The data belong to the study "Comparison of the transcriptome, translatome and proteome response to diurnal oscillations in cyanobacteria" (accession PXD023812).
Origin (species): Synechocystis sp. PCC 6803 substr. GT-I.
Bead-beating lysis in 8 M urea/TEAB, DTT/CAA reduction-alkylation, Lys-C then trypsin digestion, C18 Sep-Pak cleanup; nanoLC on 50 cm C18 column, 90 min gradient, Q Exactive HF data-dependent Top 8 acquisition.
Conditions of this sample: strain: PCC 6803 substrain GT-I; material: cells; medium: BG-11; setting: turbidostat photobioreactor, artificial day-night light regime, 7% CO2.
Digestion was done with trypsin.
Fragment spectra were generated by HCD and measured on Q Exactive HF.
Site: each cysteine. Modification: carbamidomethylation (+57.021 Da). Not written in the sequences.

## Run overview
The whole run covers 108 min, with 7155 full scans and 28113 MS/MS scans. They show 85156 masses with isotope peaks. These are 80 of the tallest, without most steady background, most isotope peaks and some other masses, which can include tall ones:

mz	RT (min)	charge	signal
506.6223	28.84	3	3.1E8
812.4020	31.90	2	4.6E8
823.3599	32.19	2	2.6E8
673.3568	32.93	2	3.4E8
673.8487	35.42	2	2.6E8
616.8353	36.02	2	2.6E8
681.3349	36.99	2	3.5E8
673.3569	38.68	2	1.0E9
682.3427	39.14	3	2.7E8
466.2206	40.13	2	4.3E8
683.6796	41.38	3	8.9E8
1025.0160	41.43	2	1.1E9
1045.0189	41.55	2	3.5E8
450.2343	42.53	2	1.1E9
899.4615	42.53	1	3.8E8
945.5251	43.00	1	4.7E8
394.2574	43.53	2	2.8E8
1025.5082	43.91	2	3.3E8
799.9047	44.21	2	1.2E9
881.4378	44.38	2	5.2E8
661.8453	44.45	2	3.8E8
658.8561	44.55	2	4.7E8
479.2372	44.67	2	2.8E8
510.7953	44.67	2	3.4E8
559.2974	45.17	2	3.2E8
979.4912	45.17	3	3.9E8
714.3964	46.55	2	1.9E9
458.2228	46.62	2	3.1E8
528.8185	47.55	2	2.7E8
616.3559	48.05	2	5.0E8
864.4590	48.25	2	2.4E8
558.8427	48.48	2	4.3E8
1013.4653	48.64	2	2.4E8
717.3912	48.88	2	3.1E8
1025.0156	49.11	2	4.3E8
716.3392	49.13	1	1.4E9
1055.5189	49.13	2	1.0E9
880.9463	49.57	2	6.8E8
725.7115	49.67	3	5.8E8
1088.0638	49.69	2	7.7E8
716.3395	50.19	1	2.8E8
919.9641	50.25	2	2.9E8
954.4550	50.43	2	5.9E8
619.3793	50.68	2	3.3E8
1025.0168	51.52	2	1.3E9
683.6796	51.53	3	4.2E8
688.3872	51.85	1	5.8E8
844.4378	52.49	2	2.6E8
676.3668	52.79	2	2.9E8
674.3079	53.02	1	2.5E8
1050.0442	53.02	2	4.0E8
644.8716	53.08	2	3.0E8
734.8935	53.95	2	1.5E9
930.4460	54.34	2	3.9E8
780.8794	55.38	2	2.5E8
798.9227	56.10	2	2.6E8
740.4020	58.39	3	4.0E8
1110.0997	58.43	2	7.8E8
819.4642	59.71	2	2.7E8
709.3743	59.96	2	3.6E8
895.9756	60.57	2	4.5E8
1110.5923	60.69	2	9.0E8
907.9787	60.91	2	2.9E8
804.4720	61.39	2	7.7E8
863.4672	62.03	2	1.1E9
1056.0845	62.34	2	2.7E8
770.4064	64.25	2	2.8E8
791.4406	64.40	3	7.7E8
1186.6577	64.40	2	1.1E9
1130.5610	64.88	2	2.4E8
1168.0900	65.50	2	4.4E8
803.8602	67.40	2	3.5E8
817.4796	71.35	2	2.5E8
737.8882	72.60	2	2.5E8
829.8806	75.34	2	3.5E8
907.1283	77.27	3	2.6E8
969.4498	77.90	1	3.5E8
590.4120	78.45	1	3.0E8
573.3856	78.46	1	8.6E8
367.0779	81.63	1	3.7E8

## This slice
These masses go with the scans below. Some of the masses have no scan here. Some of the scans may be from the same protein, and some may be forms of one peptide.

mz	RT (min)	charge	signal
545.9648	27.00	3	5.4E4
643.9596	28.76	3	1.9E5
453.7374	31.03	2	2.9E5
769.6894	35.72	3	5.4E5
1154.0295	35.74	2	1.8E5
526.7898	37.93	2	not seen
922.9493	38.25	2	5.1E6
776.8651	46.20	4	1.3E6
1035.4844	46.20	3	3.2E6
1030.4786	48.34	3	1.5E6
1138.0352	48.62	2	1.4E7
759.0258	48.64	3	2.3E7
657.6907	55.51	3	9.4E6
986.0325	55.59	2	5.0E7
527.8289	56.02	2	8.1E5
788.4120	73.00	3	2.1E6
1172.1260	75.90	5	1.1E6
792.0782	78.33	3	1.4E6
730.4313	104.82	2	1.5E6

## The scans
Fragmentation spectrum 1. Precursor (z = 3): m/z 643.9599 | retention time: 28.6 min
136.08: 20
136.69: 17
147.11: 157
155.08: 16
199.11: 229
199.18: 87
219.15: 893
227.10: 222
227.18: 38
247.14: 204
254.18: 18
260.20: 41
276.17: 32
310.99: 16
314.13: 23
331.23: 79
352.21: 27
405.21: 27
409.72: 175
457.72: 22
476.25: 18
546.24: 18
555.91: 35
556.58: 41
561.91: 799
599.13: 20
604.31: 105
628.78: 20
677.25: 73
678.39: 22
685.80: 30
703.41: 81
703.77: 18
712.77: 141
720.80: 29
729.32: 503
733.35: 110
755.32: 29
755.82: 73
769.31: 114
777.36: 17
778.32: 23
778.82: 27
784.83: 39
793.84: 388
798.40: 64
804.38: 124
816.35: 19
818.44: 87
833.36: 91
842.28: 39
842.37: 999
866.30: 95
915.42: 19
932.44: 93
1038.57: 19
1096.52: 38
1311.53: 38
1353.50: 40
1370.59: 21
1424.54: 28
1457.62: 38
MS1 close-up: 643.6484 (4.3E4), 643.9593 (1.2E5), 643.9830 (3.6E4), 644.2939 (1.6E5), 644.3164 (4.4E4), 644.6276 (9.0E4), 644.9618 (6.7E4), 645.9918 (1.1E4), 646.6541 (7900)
First choice: FVPESNCYDDRSEALK
Estimated confidence: very strong
Source protein: Bicarbonate transporter BicA (bicA, Q55415)
Ions assigned: 136.08 -> imm(Y), 147.11 -> y_1, 199.11 -> PE-CO internal, 219.15 -> a_2, 227.10 -> PE internal, 247.14 -> b_2, 260.20 -> y_2, 314.13 -> PES internal, 331.23 -> y_3, 352.21 -> y_6++, 409.72 -> y_7++, 561.91 -> y_14+++, 628.78 -> y_10++, 685.80 -> y_11++, 703.41 -> y_6, 720.80 -> y_12-NH3++, 729.32 -> y_12++, 784.83 -> y_13-H2O++, 793.84 -> y_13++, 818.44 -> y_7, 833.36 -> y_14-H2O++, 842.37 -> y_14++, 1096.52 -> y_9, 1370.59 -> y_11, 1457.62 -> y_12
Likely also present: LLAEEGAGGAQQAEQAETR (3+, m/z 643.65): 227.18 -> b_2, 276.17 -> y_2, 405.21 -> y_3, 476.25 -> y_4, 604.31 -> y_5, 733.35 -> y_6, 798.40 -> b_9, 804.38 -> y_7, 932.44 -> y_8

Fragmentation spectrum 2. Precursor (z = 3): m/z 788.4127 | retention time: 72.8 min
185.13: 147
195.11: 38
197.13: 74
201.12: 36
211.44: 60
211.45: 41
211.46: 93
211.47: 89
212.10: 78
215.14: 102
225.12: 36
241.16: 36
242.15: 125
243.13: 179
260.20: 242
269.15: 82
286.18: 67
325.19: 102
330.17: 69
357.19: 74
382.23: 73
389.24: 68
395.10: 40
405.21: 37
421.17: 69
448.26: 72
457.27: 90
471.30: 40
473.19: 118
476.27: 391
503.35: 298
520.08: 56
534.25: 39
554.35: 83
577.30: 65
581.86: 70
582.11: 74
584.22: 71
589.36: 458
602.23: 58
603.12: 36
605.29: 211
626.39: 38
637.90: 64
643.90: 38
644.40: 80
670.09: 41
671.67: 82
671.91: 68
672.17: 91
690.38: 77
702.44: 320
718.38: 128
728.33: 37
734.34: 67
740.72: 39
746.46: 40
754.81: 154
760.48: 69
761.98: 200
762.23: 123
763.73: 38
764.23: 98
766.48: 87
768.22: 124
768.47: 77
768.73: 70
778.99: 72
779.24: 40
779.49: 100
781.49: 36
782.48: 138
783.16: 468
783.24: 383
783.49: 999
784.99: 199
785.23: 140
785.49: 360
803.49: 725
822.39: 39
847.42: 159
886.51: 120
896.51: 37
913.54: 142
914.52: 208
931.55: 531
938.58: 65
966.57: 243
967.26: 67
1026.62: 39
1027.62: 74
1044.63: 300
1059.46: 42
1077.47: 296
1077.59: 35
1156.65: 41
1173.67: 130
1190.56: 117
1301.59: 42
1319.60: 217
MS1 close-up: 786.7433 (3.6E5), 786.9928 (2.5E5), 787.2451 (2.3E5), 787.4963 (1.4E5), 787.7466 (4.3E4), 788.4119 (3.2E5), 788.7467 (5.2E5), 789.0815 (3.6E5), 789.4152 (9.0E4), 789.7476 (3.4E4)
First choice: LAAGYELEN[Deamidated]DLELQTLLSELK
Estimated confidence: strong
Source protein: Slr0680 protein (slr0680, P72944)
Ions assigned: 185.13 -> b_2, 260.20 -> y_2, 286.18 -> y_5-H2O++, 330.17 -> LSE internal, 389.24 -> y_3, 421.17 -> AGYE internal, 457.27 -> y_8-H2O++, 473.19 -> LEN[Deamidated]D internal, 476.27 -> y_4, 577.30 -> a_6, 589.36 -> y_5, 605.29 -> b_6, 690.38 -> a_7, 702.44 -> y_6, 718.38 -> b_7, 803.49 -> y_7, 847.42 -> b_8, 913.54 -> y_8-H2O, 914.52 -> y_8-NH3, 931.55 -> y_8, 1026.62 -> y_9-H2O, 1044.63 -> y_9, 1059.46 -> b_10-H2O, 1077.47 -> b_10, 1156.65 -> y_10-NH3, 1173.67 -> y_10, 1190.56 -> b_11, 1301.59 -> b_12-H2O, 1319.60 -> b_12

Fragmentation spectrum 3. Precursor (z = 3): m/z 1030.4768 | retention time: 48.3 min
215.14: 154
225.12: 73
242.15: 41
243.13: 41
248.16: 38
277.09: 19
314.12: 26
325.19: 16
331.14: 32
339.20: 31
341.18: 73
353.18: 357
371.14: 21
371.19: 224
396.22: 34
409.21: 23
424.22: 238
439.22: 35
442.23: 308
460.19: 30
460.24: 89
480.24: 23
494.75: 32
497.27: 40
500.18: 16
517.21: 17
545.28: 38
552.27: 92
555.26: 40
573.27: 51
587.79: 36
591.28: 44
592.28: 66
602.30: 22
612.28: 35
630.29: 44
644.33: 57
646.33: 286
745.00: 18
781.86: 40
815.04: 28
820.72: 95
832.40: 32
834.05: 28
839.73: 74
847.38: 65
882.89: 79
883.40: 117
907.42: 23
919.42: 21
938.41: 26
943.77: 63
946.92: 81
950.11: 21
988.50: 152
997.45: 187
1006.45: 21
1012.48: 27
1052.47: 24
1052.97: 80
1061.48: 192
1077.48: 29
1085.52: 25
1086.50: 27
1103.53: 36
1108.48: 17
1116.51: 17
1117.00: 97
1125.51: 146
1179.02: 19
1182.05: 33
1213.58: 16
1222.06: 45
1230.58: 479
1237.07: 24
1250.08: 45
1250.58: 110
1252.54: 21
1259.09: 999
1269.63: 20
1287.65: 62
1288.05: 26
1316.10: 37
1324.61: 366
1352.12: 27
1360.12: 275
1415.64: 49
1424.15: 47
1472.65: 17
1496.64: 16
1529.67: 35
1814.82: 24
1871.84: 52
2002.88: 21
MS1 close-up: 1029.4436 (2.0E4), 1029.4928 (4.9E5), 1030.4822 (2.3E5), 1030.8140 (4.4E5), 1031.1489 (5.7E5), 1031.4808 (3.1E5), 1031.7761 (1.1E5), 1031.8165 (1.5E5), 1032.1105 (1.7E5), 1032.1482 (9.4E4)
First choice: EIQAMGPLQQTQAMCDLAN[Deamidated]RADTPLCR
Estimated confidence: very strong
Source protein: Orange carotenoid-binding protein (slr1963, P74102)
Ions assigned: 215.14 -> a_2, 225.12 -> b_2-H2O, 242.15 -> IQ internal, 243.13 -> b_2, 331.14 -> QAM internal, 339.20 -> PLQ internal, 353.18 -> b_3-H2O, 371.19 -> b_3, 396.22 -> GPLQ internal, 424.22 -> b_4-H2O, 442.23 -> b_4, 460.19 -> CDLA internal, 494.75 -> y_8++, 545.28 -> y_4, 552.27 -> y_9++, 555.26 -> b_5-H2O, 573.27 -> b_5, 587.79 -> y_10++, 612.28 -> b_6-H2O, 630.29 -> b_6, 644.33 -> y_11++, 646.33 -> y_5, 781.86 -> y_13++, 832.40 -> y_7, 847.38 -> y_14++, 882.89 -> y_15++, 883.40 -> y_15++ isotope, 938.41 -> y_16-NH3++, 946.92 -> y_16++, 988.50 -> y_8, 997.45 -> y_17++, 1052.47 -> y_18-H2O++, 1052.97 -> y_18-NH3++, 1061.48 -> y_18++, 1085.52 -> y_9-H2O, 1086.50 -> y_9-NH3, 1103.53 -> y_9, 1116.51 -> y_19-H2O++, 1117.00 -> y_19-NH3++, 1125.51 -> y_19++, 1182.05 -> y_20++, 1222.06 -> y_21-NH3++, 1230.58 -> y_21++, 1250.08 -> y_22-H2O++, 1250.58 -> y_22-NH3++, 1259.09 -> y_22++, 1269.63 -> y_11-H2O, 1287.65 -> y_11, 1316.10 -> y_23-NH3++, 1324.61 -> y_23++, 1360.12 -> y_24++, 1415.64 -> y_25-NH3++, 1424.15 -> y_25++

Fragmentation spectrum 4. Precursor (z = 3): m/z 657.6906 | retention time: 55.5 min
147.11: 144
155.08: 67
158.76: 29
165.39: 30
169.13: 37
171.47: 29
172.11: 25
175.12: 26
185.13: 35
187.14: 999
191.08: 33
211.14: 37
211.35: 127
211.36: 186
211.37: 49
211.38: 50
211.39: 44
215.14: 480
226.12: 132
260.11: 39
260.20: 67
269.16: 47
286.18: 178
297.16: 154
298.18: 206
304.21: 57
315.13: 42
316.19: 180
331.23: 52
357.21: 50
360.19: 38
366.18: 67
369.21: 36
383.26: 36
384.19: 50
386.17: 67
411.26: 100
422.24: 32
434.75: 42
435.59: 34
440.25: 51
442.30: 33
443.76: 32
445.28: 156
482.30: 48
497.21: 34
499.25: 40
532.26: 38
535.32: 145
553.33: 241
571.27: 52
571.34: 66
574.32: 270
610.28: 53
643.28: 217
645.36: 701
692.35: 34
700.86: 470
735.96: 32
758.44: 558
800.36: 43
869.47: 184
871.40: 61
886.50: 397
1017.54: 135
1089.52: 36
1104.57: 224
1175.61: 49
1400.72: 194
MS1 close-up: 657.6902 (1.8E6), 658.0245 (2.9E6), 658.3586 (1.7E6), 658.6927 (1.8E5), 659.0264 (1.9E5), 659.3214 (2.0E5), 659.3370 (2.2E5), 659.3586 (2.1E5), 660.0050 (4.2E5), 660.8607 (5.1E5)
First choice: TLTIAAPGAASMQLAENALK
Estimated confidence: very strong
Source protein: Orange carotenoid-binding protein (slr1963, P74102)
Ions assigned: 147.11 -> y_1, 155.08 -> PG internal, 185.13 -> IA internal, 187.14 -> a_2, 215.14 -> b_2, 226.12 -> APG internal, 260.11 -> MQ internal, 260.20 -> y_2, 286.18 -> TIA internal, 297.16 -> AAPG internal, 298.18 -> b_3-H2O, 315.13 -> AEN internal, 316.19 -> b_3, 331.23 -> y_3, 357.21 -> TIAA internal, 384.19 -> PGAAS internal, 386.17 -> AENA internal, 411.26 -> b_4-H2O, 434.75 -> y_8-H2O++, 443.76 -> y_8++, 445.28 -> y_4, 482.30 -> b_5-H2O, 553.33 -> b_6-H2O, 571.34 -> b_6, 574.32 -> y_5, 645.36 -> y_6, 692.35 -> y_14-NH3++, 700.86 -> y_14++, 758.44 -> y_7, 869.47 -> y_8-NH3, 886.50 -> y_8, 1017.54 -> y_9, 1104.57 -> y_10, 1175.61 -> y_11, 1400.72 -> y_14

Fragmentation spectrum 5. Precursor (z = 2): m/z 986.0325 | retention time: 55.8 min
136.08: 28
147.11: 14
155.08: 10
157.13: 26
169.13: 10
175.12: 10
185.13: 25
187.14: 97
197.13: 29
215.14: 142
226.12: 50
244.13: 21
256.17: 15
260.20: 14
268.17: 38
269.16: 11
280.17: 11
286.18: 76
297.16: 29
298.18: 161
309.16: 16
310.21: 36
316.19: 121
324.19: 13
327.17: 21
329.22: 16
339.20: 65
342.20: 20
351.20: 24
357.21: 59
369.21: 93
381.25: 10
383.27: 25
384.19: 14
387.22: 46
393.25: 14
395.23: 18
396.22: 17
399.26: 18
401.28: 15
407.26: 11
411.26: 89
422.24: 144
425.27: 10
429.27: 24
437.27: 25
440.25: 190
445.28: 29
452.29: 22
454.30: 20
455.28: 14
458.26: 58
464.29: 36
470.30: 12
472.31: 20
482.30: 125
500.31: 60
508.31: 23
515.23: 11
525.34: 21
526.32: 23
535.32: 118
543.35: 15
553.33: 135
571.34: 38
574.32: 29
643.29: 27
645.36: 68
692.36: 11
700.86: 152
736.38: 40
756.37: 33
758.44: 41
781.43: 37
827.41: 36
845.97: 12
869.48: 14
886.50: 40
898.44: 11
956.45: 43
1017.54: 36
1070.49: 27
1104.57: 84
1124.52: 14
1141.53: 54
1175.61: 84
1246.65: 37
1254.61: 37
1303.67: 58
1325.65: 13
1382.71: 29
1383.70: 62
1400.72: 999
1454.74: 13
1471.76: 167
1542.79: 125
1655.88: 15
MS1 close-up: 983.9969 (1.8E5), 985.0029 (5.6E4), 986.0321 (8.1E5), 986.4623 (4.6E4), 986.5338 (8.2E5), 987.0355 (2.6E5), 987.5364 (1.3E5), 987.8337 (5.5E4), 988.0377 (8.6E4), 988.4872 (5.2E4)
Same neutral mass as scan 4, at another charge and at about the same time. Shared peaks include scan 4's y_6, y_7, y_8, y_9, y_10, y_11, y_14 and y_14++.
First choice: TLTIAAPGAASMQLAENALK
Estimated confidence: very strong
Source protein: Orange carotenoid-binding protein (slr1963, P74102)
Ions assigned: 147.11 -> y_1, 155.08 -> PG internal, 157.13 -> IA-CO internal, 185.13 -> IA internal, 187.14 -> a_2, 197.13 -> b_2-H2O, 215.14 -> b_2, 226.12 -> APG internal, 256.17 -> IAA internal, 260.20 -> y_2, 268.17 -> TIA-H2O internal, 286.18 -> TIA internal, 297.16 -> AAPG internal, 298.18 -> b_3-H2O, 316.19 -> b_3, 357.21 -> TIAA internal, 384.19 -> PGAAS internal, 399.26 -> LTIA internal, 401.28 -> a_4, 411.26 -> b_4-H2O, 429.27 -> b_4, 445.28 -> y_4, 472.31 -> a_5, 482.30 -> b_5-H2O, 500.31 -> b_5, 515.23 -> PGAASM internal, 543.35 -> a_6, 553.33 -> b_6-H2O, 571.34 -> b_6, 574.32 -> y_5, 645.36 -> y_6, 692.36 -> y_14-NH3++, 700.86 -> y_14++, 736.38 -> y_15++, 758.44 -> y_7, 869.48 -> y_8-NH3, 886.50 -> y_8, 1017.54 -> y_9, 1104.57 -> y_10, 1175.61 -> y_11, 1246.65 -> y_12, 1303.67 -> y_13, 1382.71 -> y_14-H2O, 1383.70 -> y_14-NH3, 1400.72 -> y_14, 1454.74 -> y_15-NH3, 1471.76 -> y_15, 1542.79 -> y_16, 1655.88 -> y_17

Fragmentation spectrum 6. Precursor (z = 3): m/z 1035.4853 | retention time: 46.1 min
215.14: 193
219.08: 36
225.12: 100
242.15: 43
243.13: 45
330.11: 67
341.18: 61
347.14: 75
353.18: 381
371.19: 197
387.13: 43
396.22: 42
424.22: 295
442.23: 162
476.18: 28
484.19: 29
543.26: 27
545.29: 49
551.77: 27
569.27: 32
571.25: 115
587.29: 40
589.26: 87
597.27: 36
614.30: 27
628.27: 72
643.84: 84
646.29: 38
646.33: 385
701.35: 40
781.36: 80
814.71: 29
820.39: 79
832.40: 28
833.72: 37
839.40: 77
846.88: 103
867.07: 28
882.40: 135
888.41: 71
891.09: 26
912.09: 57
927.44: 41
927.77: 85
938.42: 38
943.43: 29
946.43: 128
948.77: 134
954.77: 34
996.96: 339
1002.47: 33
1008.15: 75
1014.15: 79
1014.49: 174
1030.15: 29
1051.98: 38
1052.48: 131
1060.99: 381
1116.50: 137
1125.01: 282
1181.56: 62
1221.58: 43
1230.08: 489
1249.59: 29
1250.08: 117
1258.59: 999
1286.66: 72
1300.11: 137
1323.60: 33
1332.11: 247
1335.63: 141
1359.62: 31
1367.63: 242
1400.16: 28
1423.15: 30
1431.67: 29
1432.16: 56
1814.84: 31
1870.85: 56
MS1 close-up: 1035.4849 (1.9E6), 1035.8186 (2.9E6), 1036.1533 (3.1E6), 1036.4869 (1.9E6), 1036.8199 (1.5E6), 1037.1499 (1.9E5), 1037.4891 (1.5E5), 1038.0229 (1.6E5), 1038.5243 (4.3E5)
Compared with scan 3, the neutral mass is about 15.03 Da heavier. The peaks in common include scan 3's b_2, b_3, b_4, y_4, y_5 and y_7. Moved by the same mass, divided by the ion's charge: scan 3's y_23++ to 1332.11, y_24++ to 1367.63, y_25++ to 1431.67.
First choice: EIQAM[Oxidation]GPLQQTQAMCDLANRADTPLCR
Estimated confidence: very strong
Source protein: Orange carotenoid-binding protein (slr1963, P74102)
Ions assigned: 215.14 -> a_2, 219.08 -> AM[Oxidation] internal, 225.12 -> b_2-H2O, 242.15 -> IQ internal, 243.13 -> b_2, 347.14 -> QAM[Oxidation] internal, 353.18 -> b_3-H2O, 371.19 -> b_3, 396.22 -> GPLQ internal, 424.22 -> b_4-H2O, 442.23 -> b_4, 543.26 -> y_9-NH3++, 545.29 -> y_4, 551.77 -> y_9++, 571.25 -> b_5-H2O, 587.29 -> y_10++, 589.26 -> b_5, 628.27 -> b_6-H2O, 643.84 -> y_11++, 646.29 -> b_6, 646.33 -> y_5, 701.35 -> y_12++, 781.36 -> y_13++, 832.40 -> y_7, 839.40 -> b_8-NH3, 846.88 -> y_14++, 882.40 -> y_15++, 912.09 -> y_24+++, 946.43 -> y_16++, 954.77 -> y_25+++, 996.96 -> y_17++, 1014.15 -> precursor-CH4SO+++, 1014.49 -> precursor-CH4SO+++ isotope, 1051.98 -> y_18-H2O++, 1052.48 -> y_18-NH3++, 1060.99 -> y_18++, 1116.50 -> y_19-NH3++, 1125.01 -> y_19++, 1181.56 -> y_20++, 1221.58 -> y_21-NH3++, 1249.59 -> y_22-H2O++, 1250.08 -> y_22-NH3++, 1258.59 -> y_22++, 1286.66 -> y_11, 1300.11 -> y_23-CH4SO++, 1323.60 -> y_23-NH3++, 1332.11 -> y_23++, 1335.63 -> y_24-CH4SO++, 1367.63 -> y_24++, 1423.15 -> y_25-NH3++, 1431.67 -> y_25++, 1432.16 -> y_25++ isotope

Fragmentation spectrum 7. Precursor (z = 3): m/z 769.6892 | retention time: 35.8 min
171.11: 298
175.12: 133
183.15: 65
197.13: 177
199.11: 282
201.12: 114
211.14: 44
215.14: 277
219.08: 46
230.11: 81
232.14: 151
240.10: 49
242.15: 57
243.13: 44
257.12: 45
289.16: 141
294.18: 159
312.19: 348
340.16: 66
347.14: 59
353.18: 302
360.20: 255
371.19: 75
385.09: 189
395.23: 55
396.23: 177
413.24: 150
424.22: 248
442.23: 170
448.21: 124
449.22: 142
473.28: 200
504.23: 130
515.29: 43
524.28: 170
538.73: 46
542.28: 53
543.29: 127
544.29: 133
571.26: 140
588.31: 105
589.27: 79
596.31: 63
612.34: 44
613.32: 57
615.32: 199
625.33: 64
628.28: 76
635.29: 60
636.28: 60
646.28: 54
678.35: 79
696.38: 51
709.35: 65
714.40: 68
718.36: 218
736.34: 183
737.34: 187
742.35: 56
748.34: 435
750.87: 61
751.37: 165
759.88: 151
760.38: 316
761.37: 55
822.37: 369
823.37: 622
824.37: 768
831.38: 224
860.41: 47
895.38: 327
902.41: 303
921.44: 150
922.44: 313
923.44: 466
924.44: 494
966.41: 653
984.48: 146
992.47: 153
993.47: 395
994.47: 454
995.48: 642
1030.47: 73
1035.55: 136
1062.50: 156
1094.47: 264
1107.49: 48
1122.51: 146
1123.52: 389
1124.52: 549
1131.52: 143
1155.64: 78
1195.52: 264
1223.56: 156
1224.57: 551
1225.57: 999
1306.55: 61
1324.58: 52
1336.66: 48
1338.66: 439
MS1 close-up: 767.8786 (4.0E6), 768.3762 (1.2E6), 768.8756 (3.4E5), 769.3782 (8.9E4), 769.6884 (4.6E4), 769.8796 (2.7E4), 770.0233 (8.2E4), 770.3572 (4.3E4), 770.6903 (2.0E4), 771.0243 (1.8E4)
Relative to scan 6, this peptide measures about 797.39 Da lighter. Shared peaks include scan 6's b_2, b_3, b_4, b_5 and b_6.
First choice: EIQAM[Oxidation]GPLQQTQAM[Oxidation]CDLANR
Estimated confidence: very strong
Source protein: Orange carotenoid-binding protein (slr1963, P74102)
Ions assigned: 175.12 -> y_1, 215.14 -> a_2, 243.13 -> b_2, 289.16 -> y_2, 347.14 -> QAM[Oxidation] internal, 353.18 -> b_3-H2O, 360.20 -> y_3, 371.19 -> b_3, 424.22 -> b_4-H2O, 442.23 -> b_4, 473.28 -> y_4, 538.73 -> y_9-H2O++, 571.26 -> b_5-H2O, 588.31 -> y_5, 589.27 -> b_5, 628.28 -> b_6-H2O, 646.28 -> b_6, 748.34 -> y_6, 831.38 -> y_14++, 895.38 -> y_7, 902.41 -> y_8-CH4SO, 966.41 -> y_8, 984.48 -> b_9, 1030.47 -> y_9-CH4SO, 1094.47 -> y_9, 1131.52 -> y_10-CH4SO, 1195.52 -> y_10, 1306.55 -> y_11-NH3

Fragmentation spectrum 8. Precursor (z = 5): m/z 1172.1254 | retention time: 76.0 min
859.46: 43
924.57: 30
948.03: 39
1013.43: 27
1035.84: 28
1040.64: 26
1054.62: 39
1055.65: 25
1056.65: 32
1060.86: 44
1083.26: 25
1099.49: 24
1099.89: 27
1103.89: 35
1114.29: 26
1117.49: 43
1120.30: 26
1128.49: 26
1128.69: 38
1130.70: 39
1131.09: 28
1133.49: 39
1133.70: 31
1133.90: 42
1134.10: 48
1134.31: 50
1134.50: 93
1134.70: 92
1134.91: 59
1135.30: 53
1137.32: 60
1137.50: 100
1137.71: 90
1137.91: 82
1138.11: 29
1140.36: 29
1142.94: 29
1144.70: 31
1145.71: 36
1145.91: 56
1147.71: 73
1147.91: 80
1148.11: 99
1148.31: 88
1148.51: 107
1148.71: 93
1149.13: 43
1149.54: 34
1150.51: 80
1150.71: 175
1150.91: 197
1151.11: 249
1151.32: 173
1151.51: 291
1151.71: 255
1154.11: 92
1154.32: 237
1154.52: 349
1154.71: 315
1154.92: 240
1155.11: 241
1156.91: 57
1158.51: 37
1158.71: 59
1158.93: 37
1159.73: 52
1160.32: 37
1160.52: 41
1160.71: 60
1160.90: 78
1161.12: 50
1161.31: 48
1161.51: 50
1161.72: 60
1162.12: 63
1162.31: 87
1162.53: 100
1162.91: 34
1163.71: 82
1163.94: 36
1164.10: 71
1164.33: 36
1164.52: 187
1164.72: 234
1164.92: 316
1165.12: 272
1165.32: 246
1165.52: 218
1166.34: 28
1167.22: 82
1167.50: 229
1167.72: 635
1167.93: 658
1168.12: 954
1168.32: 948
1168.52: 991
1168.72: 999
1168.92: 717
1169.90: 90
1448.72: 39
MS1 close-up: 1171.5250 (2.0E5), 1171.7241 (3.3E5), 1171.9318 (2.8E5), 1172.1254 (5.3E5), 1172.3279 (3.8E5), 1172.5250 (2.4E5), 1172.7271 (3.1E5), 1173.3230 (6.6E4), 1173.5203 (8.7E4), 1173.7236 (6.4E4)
First choice: no confident match

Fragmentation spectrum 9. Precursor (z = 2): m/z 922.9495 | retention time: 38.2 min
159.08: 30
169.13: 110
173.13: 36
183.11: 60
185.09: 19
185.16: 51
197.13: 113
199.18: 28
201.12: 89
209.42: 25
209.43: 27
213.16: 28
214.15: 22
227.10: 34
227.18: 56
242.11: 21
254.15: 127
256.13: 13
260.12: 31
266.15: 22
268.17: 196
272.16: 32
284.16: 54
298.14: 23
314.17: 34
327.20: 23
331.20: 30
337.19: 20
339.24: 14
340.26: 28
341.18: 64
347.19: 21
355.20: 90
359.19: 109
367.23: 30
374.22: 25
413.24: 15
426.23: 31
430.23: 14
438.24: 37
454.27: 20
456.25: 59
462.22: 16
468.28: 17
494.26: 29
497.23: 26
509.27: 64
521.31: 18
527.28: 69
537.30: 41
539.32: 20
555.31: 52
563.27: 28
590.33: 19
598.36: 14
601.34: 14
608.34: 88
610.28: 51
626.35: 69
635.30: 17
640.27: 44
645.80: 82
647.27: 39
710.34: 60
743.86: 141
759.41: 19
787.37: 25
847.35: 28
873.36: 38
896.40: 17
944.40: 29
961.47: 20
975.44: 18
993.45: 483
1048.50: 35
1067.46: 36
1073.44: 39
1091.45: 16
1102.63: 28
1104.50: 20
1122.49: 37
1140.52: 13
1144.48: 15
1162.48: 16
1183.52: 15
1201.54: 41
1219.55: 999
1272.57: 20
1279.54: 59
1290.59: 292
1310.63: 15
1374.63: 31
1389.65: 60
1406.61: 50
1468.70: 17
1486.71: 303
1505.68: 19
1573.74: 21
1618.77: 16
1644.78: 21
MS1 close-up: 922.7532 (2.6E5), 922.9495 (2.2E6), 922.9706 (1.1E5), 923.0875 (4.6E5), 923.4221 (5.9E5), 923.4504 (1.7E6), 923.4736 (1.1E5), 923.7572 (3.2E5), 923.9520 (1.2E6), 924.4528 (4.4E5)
First choice: VTASPVAPEPGEFTDAEK
Estimated confidence: very strong
Source protein: Slr1557 protein (slr1557, P74588)
Ions assigned: 159.08 -> AS internal, 169.13 -> PV-CO internal, 173.13 -> a_2, 183.11 -> b_2-H2O, 185.09 -> SP internal, 197.13 -> PV internal, 201.12 -> b_2, 227.10 -> PE internal, 242.11 -> TAS-H2O internal, 254.15 -> b_3-H2O, 256.13 -> ASP internal, 260.12 -> TAS internal, 266.15 -> SPV-H2O internal, 268.17 -> PVA internal, 272.16 -> b_3, 284.16 -> SPV internal, 298.14 -> APE internal, 331.20 -> a_4, 341.18 -> b_4-H2O, 347.19 -> y_3, 355.20 -> ASPV internal, 359.19 -> b_4, 438.24 -> b_5-H2O, 456.25 -> b_5, 462.22 -> y_4, 494.26 -> PVAPE internal, 497.23 -> y_9++, 537.30 -> b_6-H2O, 555.31 -> b_6, 563.27 -> y_5, 598.36 -> a_7, 608.34 -> b_7-H2O, 610.28 -> y_11++, 626.35 -> b_7, 645.80 -> y_12++, 647.27 -> PGEFTD internal, 710.34 -> y_6, 743.86 -> y_14++, 787.37 -> y_15++, 896.40 -> y_8, 975.44 -> y_9-H2O, 993.45 -> y_9, 1122.49 -> y_10, 1201.54 -> y_11-H2O, 1219.55 -> y_11, 1272.57 -> y_12-H2O, 1290.59 -> y_12, 1389.65 -> y_13, 1468.70 -> y_14-H2O, 1486.71 -> y_14, 1573.74 -> y_15, 1644.78 -> y_16

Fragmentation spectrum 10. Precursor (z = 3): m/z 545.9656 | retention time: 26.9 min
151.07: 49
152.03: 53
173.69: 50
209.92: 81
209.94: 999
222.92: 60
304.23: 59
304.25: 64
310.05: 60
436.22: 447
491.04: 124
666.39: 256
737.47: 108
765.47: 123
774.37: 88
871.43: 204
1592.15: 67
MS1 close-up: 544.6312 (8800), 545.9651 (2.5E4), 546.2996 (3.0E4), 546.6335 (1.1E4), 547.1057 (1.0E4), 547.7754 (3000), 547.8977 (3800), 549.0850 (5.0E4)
First choice: RIAEPVVPPQDTASR
Estimated confidence: weak
Source protein: Orange carotenoid-binding protein (slr1963, P74102), if the peptide is right
Ions assigned: 436.22 -> y_8++, 666.39 -> b_6, 737.47 -> a_7, 765.47 -> b_7, 774.37 -> y_7, 871.43 -> y_8

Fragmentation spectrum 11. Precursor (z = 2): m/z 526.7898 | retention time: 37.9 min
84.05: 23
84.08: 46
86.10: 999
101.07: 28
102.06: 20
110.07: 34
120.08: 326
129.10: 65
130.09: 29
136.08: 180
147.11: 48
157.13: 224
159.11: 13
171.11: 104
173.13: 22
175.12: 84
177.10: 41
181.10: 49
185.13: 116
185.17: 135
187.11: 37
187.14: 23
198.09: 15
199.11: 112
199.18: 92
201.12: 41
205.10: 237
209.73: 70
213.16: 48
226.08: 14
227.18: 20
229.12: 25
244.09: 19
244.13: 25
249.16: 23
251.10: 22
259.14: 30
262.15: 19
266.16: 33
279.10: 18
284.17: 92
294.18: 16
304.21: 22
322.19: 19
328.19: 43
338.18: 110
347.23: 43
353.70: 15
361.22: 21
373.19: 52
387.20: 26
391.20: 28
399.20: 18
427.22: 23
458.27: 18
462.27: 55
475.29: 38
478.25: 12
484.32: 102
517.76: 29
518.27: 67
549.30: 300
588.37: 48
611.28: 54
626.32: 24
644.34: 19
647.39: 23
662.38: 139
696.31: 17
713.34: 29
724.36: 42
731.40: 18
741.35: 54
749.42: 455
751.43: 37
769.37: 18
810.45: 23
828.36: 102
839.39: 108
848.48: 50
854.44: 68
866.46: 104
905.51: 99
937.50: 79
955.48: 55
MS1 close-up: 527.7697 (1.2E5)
First choice: FGVSISTVSR
Estimated confidence: very strong
Source protein: Slr1557 protein (slr1557, P74588)
Ions assigned: 86.10 -> imm(L/I), 120.08 -> imm(F), 159.11 -> VS-CO internal, 173.13 -> SI-CO internal, 175.12 -> y_1, 177.10 -> a_2, 187.11 -> VS internal, 201.12 -> SI internal, 205.10 -> b_2, 244.13 -> GVS internal, 262.15 -> y_2, 361.22 -> y_3, 373.19 -> b_4-H2O, 391.20 -> b_4, 462.27 -> y_4, 549.30 -> y_5, 662.38 -> y_6, 731.40 -> y_7-H2O, 749.42 -> y_7, 848.48 -> y_8, 905.51 -> y_9
Likely also present: VLDLSADYR (2+, m/z 526.27): 213.16 -> b_2, 328.19 -> b_3, 338.18 -> y_2, 611.28 -> y_5, 724.36 -> y_6, 839.39 -> y_7

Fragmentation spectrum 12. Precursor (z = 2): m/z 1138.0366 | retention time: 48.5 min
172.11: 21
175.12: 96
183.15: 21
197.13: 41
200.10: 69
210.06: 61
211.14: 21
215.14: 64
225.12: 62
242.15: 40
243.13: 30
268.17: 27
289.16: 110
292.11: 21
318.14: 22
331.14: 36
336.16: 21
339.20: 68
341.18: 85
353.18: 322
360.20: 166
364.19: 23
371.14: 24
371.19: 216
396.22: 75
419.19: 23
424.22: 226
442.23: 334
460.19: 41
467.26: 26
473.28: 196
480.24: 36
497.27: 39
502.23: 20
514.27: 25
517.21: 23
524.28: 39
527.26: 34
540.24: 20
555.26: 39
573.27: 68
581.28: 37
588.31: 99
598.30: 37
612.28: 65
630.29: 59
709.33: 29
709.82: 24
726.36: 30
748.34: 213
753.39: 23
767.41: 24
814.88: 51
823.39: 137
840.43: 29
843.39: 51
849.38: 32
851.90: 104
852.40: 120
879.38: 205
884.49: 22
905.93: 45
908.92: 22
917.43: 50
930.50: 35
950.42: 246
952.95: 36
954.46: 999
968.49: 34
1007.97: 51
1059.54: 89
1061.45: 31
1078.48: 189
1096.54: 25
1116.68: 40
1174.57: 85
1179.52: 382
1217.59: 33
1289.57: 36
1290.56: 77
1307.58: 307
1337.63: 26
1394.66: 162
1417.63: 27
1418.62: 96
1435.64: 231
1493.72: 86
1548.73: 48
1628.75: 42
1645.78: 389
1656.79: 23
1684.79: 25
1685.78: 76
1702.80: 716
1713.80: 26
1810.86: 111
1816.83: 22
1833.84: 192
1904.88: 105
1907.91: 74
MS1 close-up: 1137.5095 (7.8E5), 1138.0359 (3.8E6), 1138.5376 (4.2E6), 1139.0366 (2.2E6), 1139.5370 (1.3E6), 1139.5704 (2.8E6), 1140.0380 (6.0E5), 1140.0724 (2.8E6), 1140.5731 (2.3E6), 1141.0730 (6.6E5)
Against scan 7, the neutral mass is about 31.99 Da lighter. Recurring here: that scan's b_3, b_4, y_1, y_2, y_3, y_4, y_5 and y_6.
First choice: EIQAMGPLQQTQAMCDLANR
Estimated confidence: very strong
Source protein: Orange carotenoid-binding protein (slr1963, P74102)
Ions assigned: 172.11 -> QA-CO internal, 175.12 -> y_1, 183.15 -> PL-CO internal, 200.10 -> QA internal, 211.14 -> PL internal, 215.14 -> a_2, 225.12 -> b_2-H2O, 242.15 -> IQ internal, 243.13 -> b_2, 268.17 -> GPL internal, 289.16 -> y_2, 331.14 -> QAM internal, 339.20 -> PLQ internal, 353.18 -> b_3-H2O, 360.20 -> y_3, 371.19 -> b_3, 396.22 -> GPLQ internal, 424.22 -> b_4-H2O, 442.23 -> b_4, 460.19 -> CDLA internal, 467.26 -> PLQQ internal, 473.28 -> y_4, 555.26 -> b_5-H2O, 573.27 -> b_5, 588.31 -> y_5, 612.28 -> b_6-H2O, 630.29 -> b_6, 709.82 -> y_12-NH3++, 748.34 -> y_6, 814.88 -> y_14-NH3++, 823.39 -> y_14++, 840.43 -> b_8, 843.39 -> y_15-NH3++, 851.90 -> y_15++, 852.40 -> y_15++ isotope, 879.38 -> y_7, 908.92 -> y_16-NH3++, 917.43 -> y_16++, 950.42 -> y_8, 952.95 -> y_17++, 968.49 -> b_9, 1007.97 -> y_18-H2O++, 1061.45 -> y_9-NH3, 1078.48 -> y_9, 1096.54 -> b_10, 1179.52 -> y_10, 1289.57 -> y_11-H2O, 1290.56 -> y_11-NH3, 1307.58 -> y_11, 1417.63 -> y_12-H2O, 1418.62 -> y_12-NH3, 1435.64 -> y_12, 1548.73 -> y_13, 1628.75 -> y_14-NH3, 1645.78 -> y_14, 1684.79 -> y_15-H2O, 1685.78 -> y_15-NH3, 1702.80 -> y_15, 1816.83 -> y_16-NH3, 1833.84 -> y_16, 1904.88 -> y_17

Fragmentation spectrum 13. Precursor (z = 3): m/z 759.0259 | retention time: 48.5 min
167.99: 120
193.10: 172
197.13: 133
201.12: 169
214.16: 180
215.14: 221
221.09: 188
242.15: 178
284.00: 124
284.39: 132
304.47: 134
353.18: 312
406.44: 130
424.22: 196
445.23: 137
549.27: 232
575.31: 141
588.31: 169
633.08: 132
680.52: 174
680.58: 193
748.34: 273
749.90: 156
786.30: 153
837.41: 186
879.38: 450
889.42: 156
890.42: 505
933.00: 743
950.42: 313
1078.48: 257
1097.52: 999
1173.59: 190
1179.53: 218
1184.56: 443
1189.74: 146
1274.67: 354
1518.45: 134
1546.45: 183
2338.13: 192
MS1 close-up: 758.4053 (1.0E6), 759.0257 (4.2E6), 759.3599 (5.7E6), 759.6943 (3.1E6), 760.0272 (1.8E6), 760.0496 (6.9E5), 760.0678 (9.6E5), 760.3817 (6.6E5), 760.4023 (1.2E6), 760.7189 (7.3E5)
The same neutral mass as scan 12, in a different charge state and at about the same time. Shared peaks include that scan's y_5, y_6, y_7, y_8, y_9 and y_10.
First choice: EIQAMGPLQQTQAMCDLANR
Estimated confidence: strong
Source protein: Orange carotenoid-binding protein (slr1963, P74102)
Ions assigned: 215.14 -> a_2, 353.18 -> b_3-H2O, 424.22 -> b_4-H2O, 588.31 -> y_5, 748.34 -> y_6, 879.38 -> y_7, 950.42 -> y_8, 1078.48 -> y_9, 1179.53 -> y_10

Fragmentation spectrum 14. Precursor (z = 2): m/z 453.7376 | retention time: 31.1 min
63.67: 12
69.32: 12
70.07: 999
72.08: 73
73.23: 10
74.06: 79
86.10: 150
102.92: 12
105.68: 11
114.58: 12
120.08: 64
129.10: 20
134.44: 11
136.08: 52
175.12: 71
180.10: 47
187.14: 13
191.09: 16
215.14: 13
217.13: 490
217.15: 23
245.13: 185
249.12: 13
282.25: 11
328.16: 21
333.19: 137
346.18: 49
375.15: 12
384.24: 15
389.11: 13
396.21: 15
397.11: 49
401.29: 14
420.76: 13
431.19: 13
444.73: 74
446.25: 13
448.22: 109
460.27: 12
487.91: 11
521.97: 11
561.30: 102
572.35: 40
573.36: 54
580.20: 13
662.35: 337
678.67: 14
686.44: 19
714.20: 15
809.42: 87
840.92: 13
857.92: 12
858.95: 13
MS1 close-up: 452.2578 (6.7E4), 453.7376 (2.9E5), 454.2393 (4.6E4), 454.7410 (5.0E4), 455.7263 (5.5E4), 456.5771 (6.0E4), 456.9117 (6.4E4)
First choice: PFTIDSAR
Estimated confidence: very strong
Source protein: Orange carotenoid-binding protein (slr1963, P74102)
Ions assigned: 70.07 -> imm(P), 74.06 -> imm(T), 86.10 -> imm(L/I), 120.08 -> imm(F), 175.12 -> y_1, 187.14 -> TI-CO internal, 215.14 -> TI internal, 217.13 -> a_2, 245.13 -> b_2, 249.12 -> FT internal, 328.16 -> b_3-H2O, 333.19 -> y_3, 346.18 -> b_3, 396.21 -> y_7-H2O++, 431.19 -> y_4-NH3, 444.73 -> precursor-H2O++, 448.22 -> y_4, 561.30 -> y_5, 662.35 -> y_6, 809.42 -> y_7

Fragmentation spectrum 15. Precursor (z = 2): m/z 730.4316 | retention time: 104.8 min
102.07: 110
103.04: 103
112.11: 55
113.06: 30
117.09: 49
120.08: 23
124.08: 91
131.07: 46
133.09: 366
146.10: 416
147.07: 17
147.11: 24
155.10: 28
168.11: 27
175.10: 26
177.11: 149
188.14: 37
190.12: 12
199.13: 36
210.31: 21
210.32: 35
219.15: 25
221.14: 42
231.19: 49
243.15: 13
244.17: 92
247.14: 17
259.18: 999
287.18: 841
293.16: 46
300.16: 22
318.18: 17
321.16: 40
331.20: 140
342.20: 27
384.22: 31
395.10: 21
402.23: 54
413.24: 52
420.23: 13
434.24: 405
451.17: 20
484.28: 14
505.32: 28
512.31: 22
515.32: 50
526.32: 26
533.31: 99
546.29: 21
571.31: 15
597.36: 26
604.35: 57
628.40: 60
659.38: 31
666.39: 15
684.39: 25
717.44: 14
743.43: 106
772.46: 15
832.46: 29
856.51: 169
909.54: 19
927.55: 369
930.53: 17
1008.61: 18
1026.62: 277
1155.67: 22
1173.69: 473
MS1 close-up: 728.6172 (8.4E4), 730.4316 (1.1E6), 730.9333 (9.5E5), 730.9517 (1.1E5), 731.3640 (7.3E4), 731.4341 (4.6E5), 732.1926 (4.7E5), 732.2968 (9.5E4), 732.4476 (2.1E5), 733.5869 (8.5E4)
First choice: [Delta:H(2)C(2)]-IFFVAIDLLASPK
Estimated confidence: strong
Source protein: Orange carotenoid-binding protein (slr1963, P74102)
Ions assigned: 112.11 -> a_1, 120.08 -> imm(F), 147.11 -> y_1, 219.15 -> FV-CO internal, 244.17 -> y_2, 247.14 -> FV internal, 259.18 -> a_2, 287.18 -> b_2, 300.16 -> AID internal, 318.18 -> FVA internal, 331.20 -> y_3, 342.20 -> IDL internal, 384.22 -> y_4-H2O, 402.23 -> y_4, 413.24 -> AIDL internal, 434.24 -> b_3, 505.32 -> a_4, 515.32 -> y_5, 533.31 -> b_4, 604.35 -> b_5, 628.40 -> y_6, 717.44 -> b_6, 743.43 -> y_7, 832.46 -> b_7, 856.51 -> y_8, 909.54 -> y_9-H2O, 927.55 -> y_9, 1008.61 -> y_10-H2O, 1026.62 -> y_10, 1155.67 -> y_11-H2O, 1173.69 -> y_11

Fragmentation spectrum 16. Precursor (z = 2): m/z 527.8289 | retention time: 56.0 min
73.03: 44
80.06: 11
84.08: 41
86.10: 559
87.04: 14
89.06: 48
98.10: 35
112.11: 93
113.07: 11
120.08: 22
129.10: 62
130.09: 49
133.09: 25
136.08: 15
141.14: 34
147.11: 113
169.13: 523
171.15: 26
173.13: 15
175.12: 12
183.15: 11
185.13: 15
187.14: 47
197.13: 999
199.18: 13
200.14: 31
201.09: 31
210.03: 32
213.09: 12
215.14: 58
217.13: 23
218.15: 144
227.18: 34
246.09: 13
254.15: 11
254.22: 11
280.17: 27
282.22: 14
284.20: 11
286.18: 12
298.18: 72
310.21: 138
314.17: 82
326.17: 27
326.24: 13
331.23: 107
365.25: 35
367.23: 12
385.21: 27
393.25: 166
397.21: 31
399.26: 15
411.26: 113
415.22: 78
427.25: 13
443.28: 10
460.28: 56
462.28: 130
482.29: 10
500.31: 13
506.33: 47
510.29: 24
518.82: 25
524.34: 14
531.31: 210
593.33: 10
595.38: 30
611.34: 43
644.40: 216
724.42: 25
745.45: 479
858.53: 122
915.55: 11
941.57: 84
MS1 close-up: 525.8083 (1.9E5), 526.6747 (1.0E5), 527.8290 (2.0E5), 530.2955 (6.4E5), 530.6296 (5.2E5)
First choice: LVLTPLGDVK
Estimated confidence: very weak
Source protein: Slr0971 protein (slr0971, P72863), if the peptide is right
Ions assigned: 84.08 -> imm(K-NH3), 86.10 -> imm(L/I), 129.10 -> y_1-H2O, 130.09 -> y_1-NH3, 147.11 -> y_1, 326.24 -> b_3, 385.21 -> LGDV internal, 411.26 -> VLTP internal, 462.28 -> y_9-H2O++, 506.33 -> b_5-H2O, 518.82 -> precursor-H2O++, 524.34 -> b_5, 531.31 -> y_5, 611.34 -> y_6-NH3, 941.57 -> y_9

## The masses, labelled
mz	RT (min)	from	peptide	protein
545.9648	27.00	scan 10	RIAEPVVPPQDTASR (uncertain)	slr1963, if the peptide is right
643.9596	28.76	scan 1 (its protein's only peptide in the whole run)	FVPESNCYDDRSEALK	bicA (rests on one peptide)
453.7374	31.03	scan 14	PFTIDSAR	slr1963
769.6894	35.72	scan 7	EIQAM[Oxidation]GPLQQTQAM[Oxidation]CDLANR	slr1963
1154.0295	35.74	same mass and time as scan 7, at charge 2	EIQAM[Oxidation]GPLQQTQAM[Oxidation]CDLANR	slr1963
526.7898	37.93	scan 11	FGVSISTVSR	Slr1557 protein (P74588)
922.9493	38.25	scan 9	VTASPVAPEPGEFTDAEK	Slr1557 protein (P74588)
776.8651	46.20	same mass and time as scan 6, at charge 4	EIQAM[Oxidation]GPLQQTQAMCDLANRADTPLCR	slr1963
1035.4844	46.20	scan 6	EIQAM[Oxidation]GPLQQTQAMCDLANRADTPLCR	slr1963
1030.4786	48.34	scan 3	EIQAMGPLQQTQAMCDLAN[Deamidated]RADTPLCR	slr1963
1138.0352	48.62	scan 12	EIQAMGPLQQTQAMCDLANR	slr1963
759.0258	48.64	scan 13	EIQAMGPLQQTQAMCDLANR	slr1963
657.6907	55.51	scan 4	TLTIAAPGAASMQLAENALK	slr1963
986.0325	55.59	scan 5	TLTIAAPGAASMQLAENALK	slr1963
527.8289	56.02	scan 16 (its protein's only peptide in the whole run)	LVLTPLGDVK (only a guess)	Slr0971 protein (P72863), if the peptide is right (rests on one peptide)
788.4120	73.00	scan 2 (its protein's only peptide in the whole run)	LAAGYELEN[Deamidated]DLELQTLLSELK	Slr0680 protein (P72944) (rests on one peptide)
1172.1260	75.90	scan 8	unassigned	-
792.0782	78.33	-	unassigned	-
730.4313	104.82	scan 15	[Delta:H(2)C(2)]-IFFVAIDLLASPK	slr1963

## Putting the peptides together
- Scans 3, 4, 5, 6, 7, 12, 13, 14 and 15: 5 peptides of Orange carotenoid-binding protein (slr1963, P74102). These scans cover residues 2-9, 50-96 and 298-310 of its 317 residues. Scan 10 may belong here too.
- Scans 9 and 11: 2 peptides of Slr1557 protein (slr1557, P74588). These scans cover residues 36-45 and 133-150 of its 369 residues.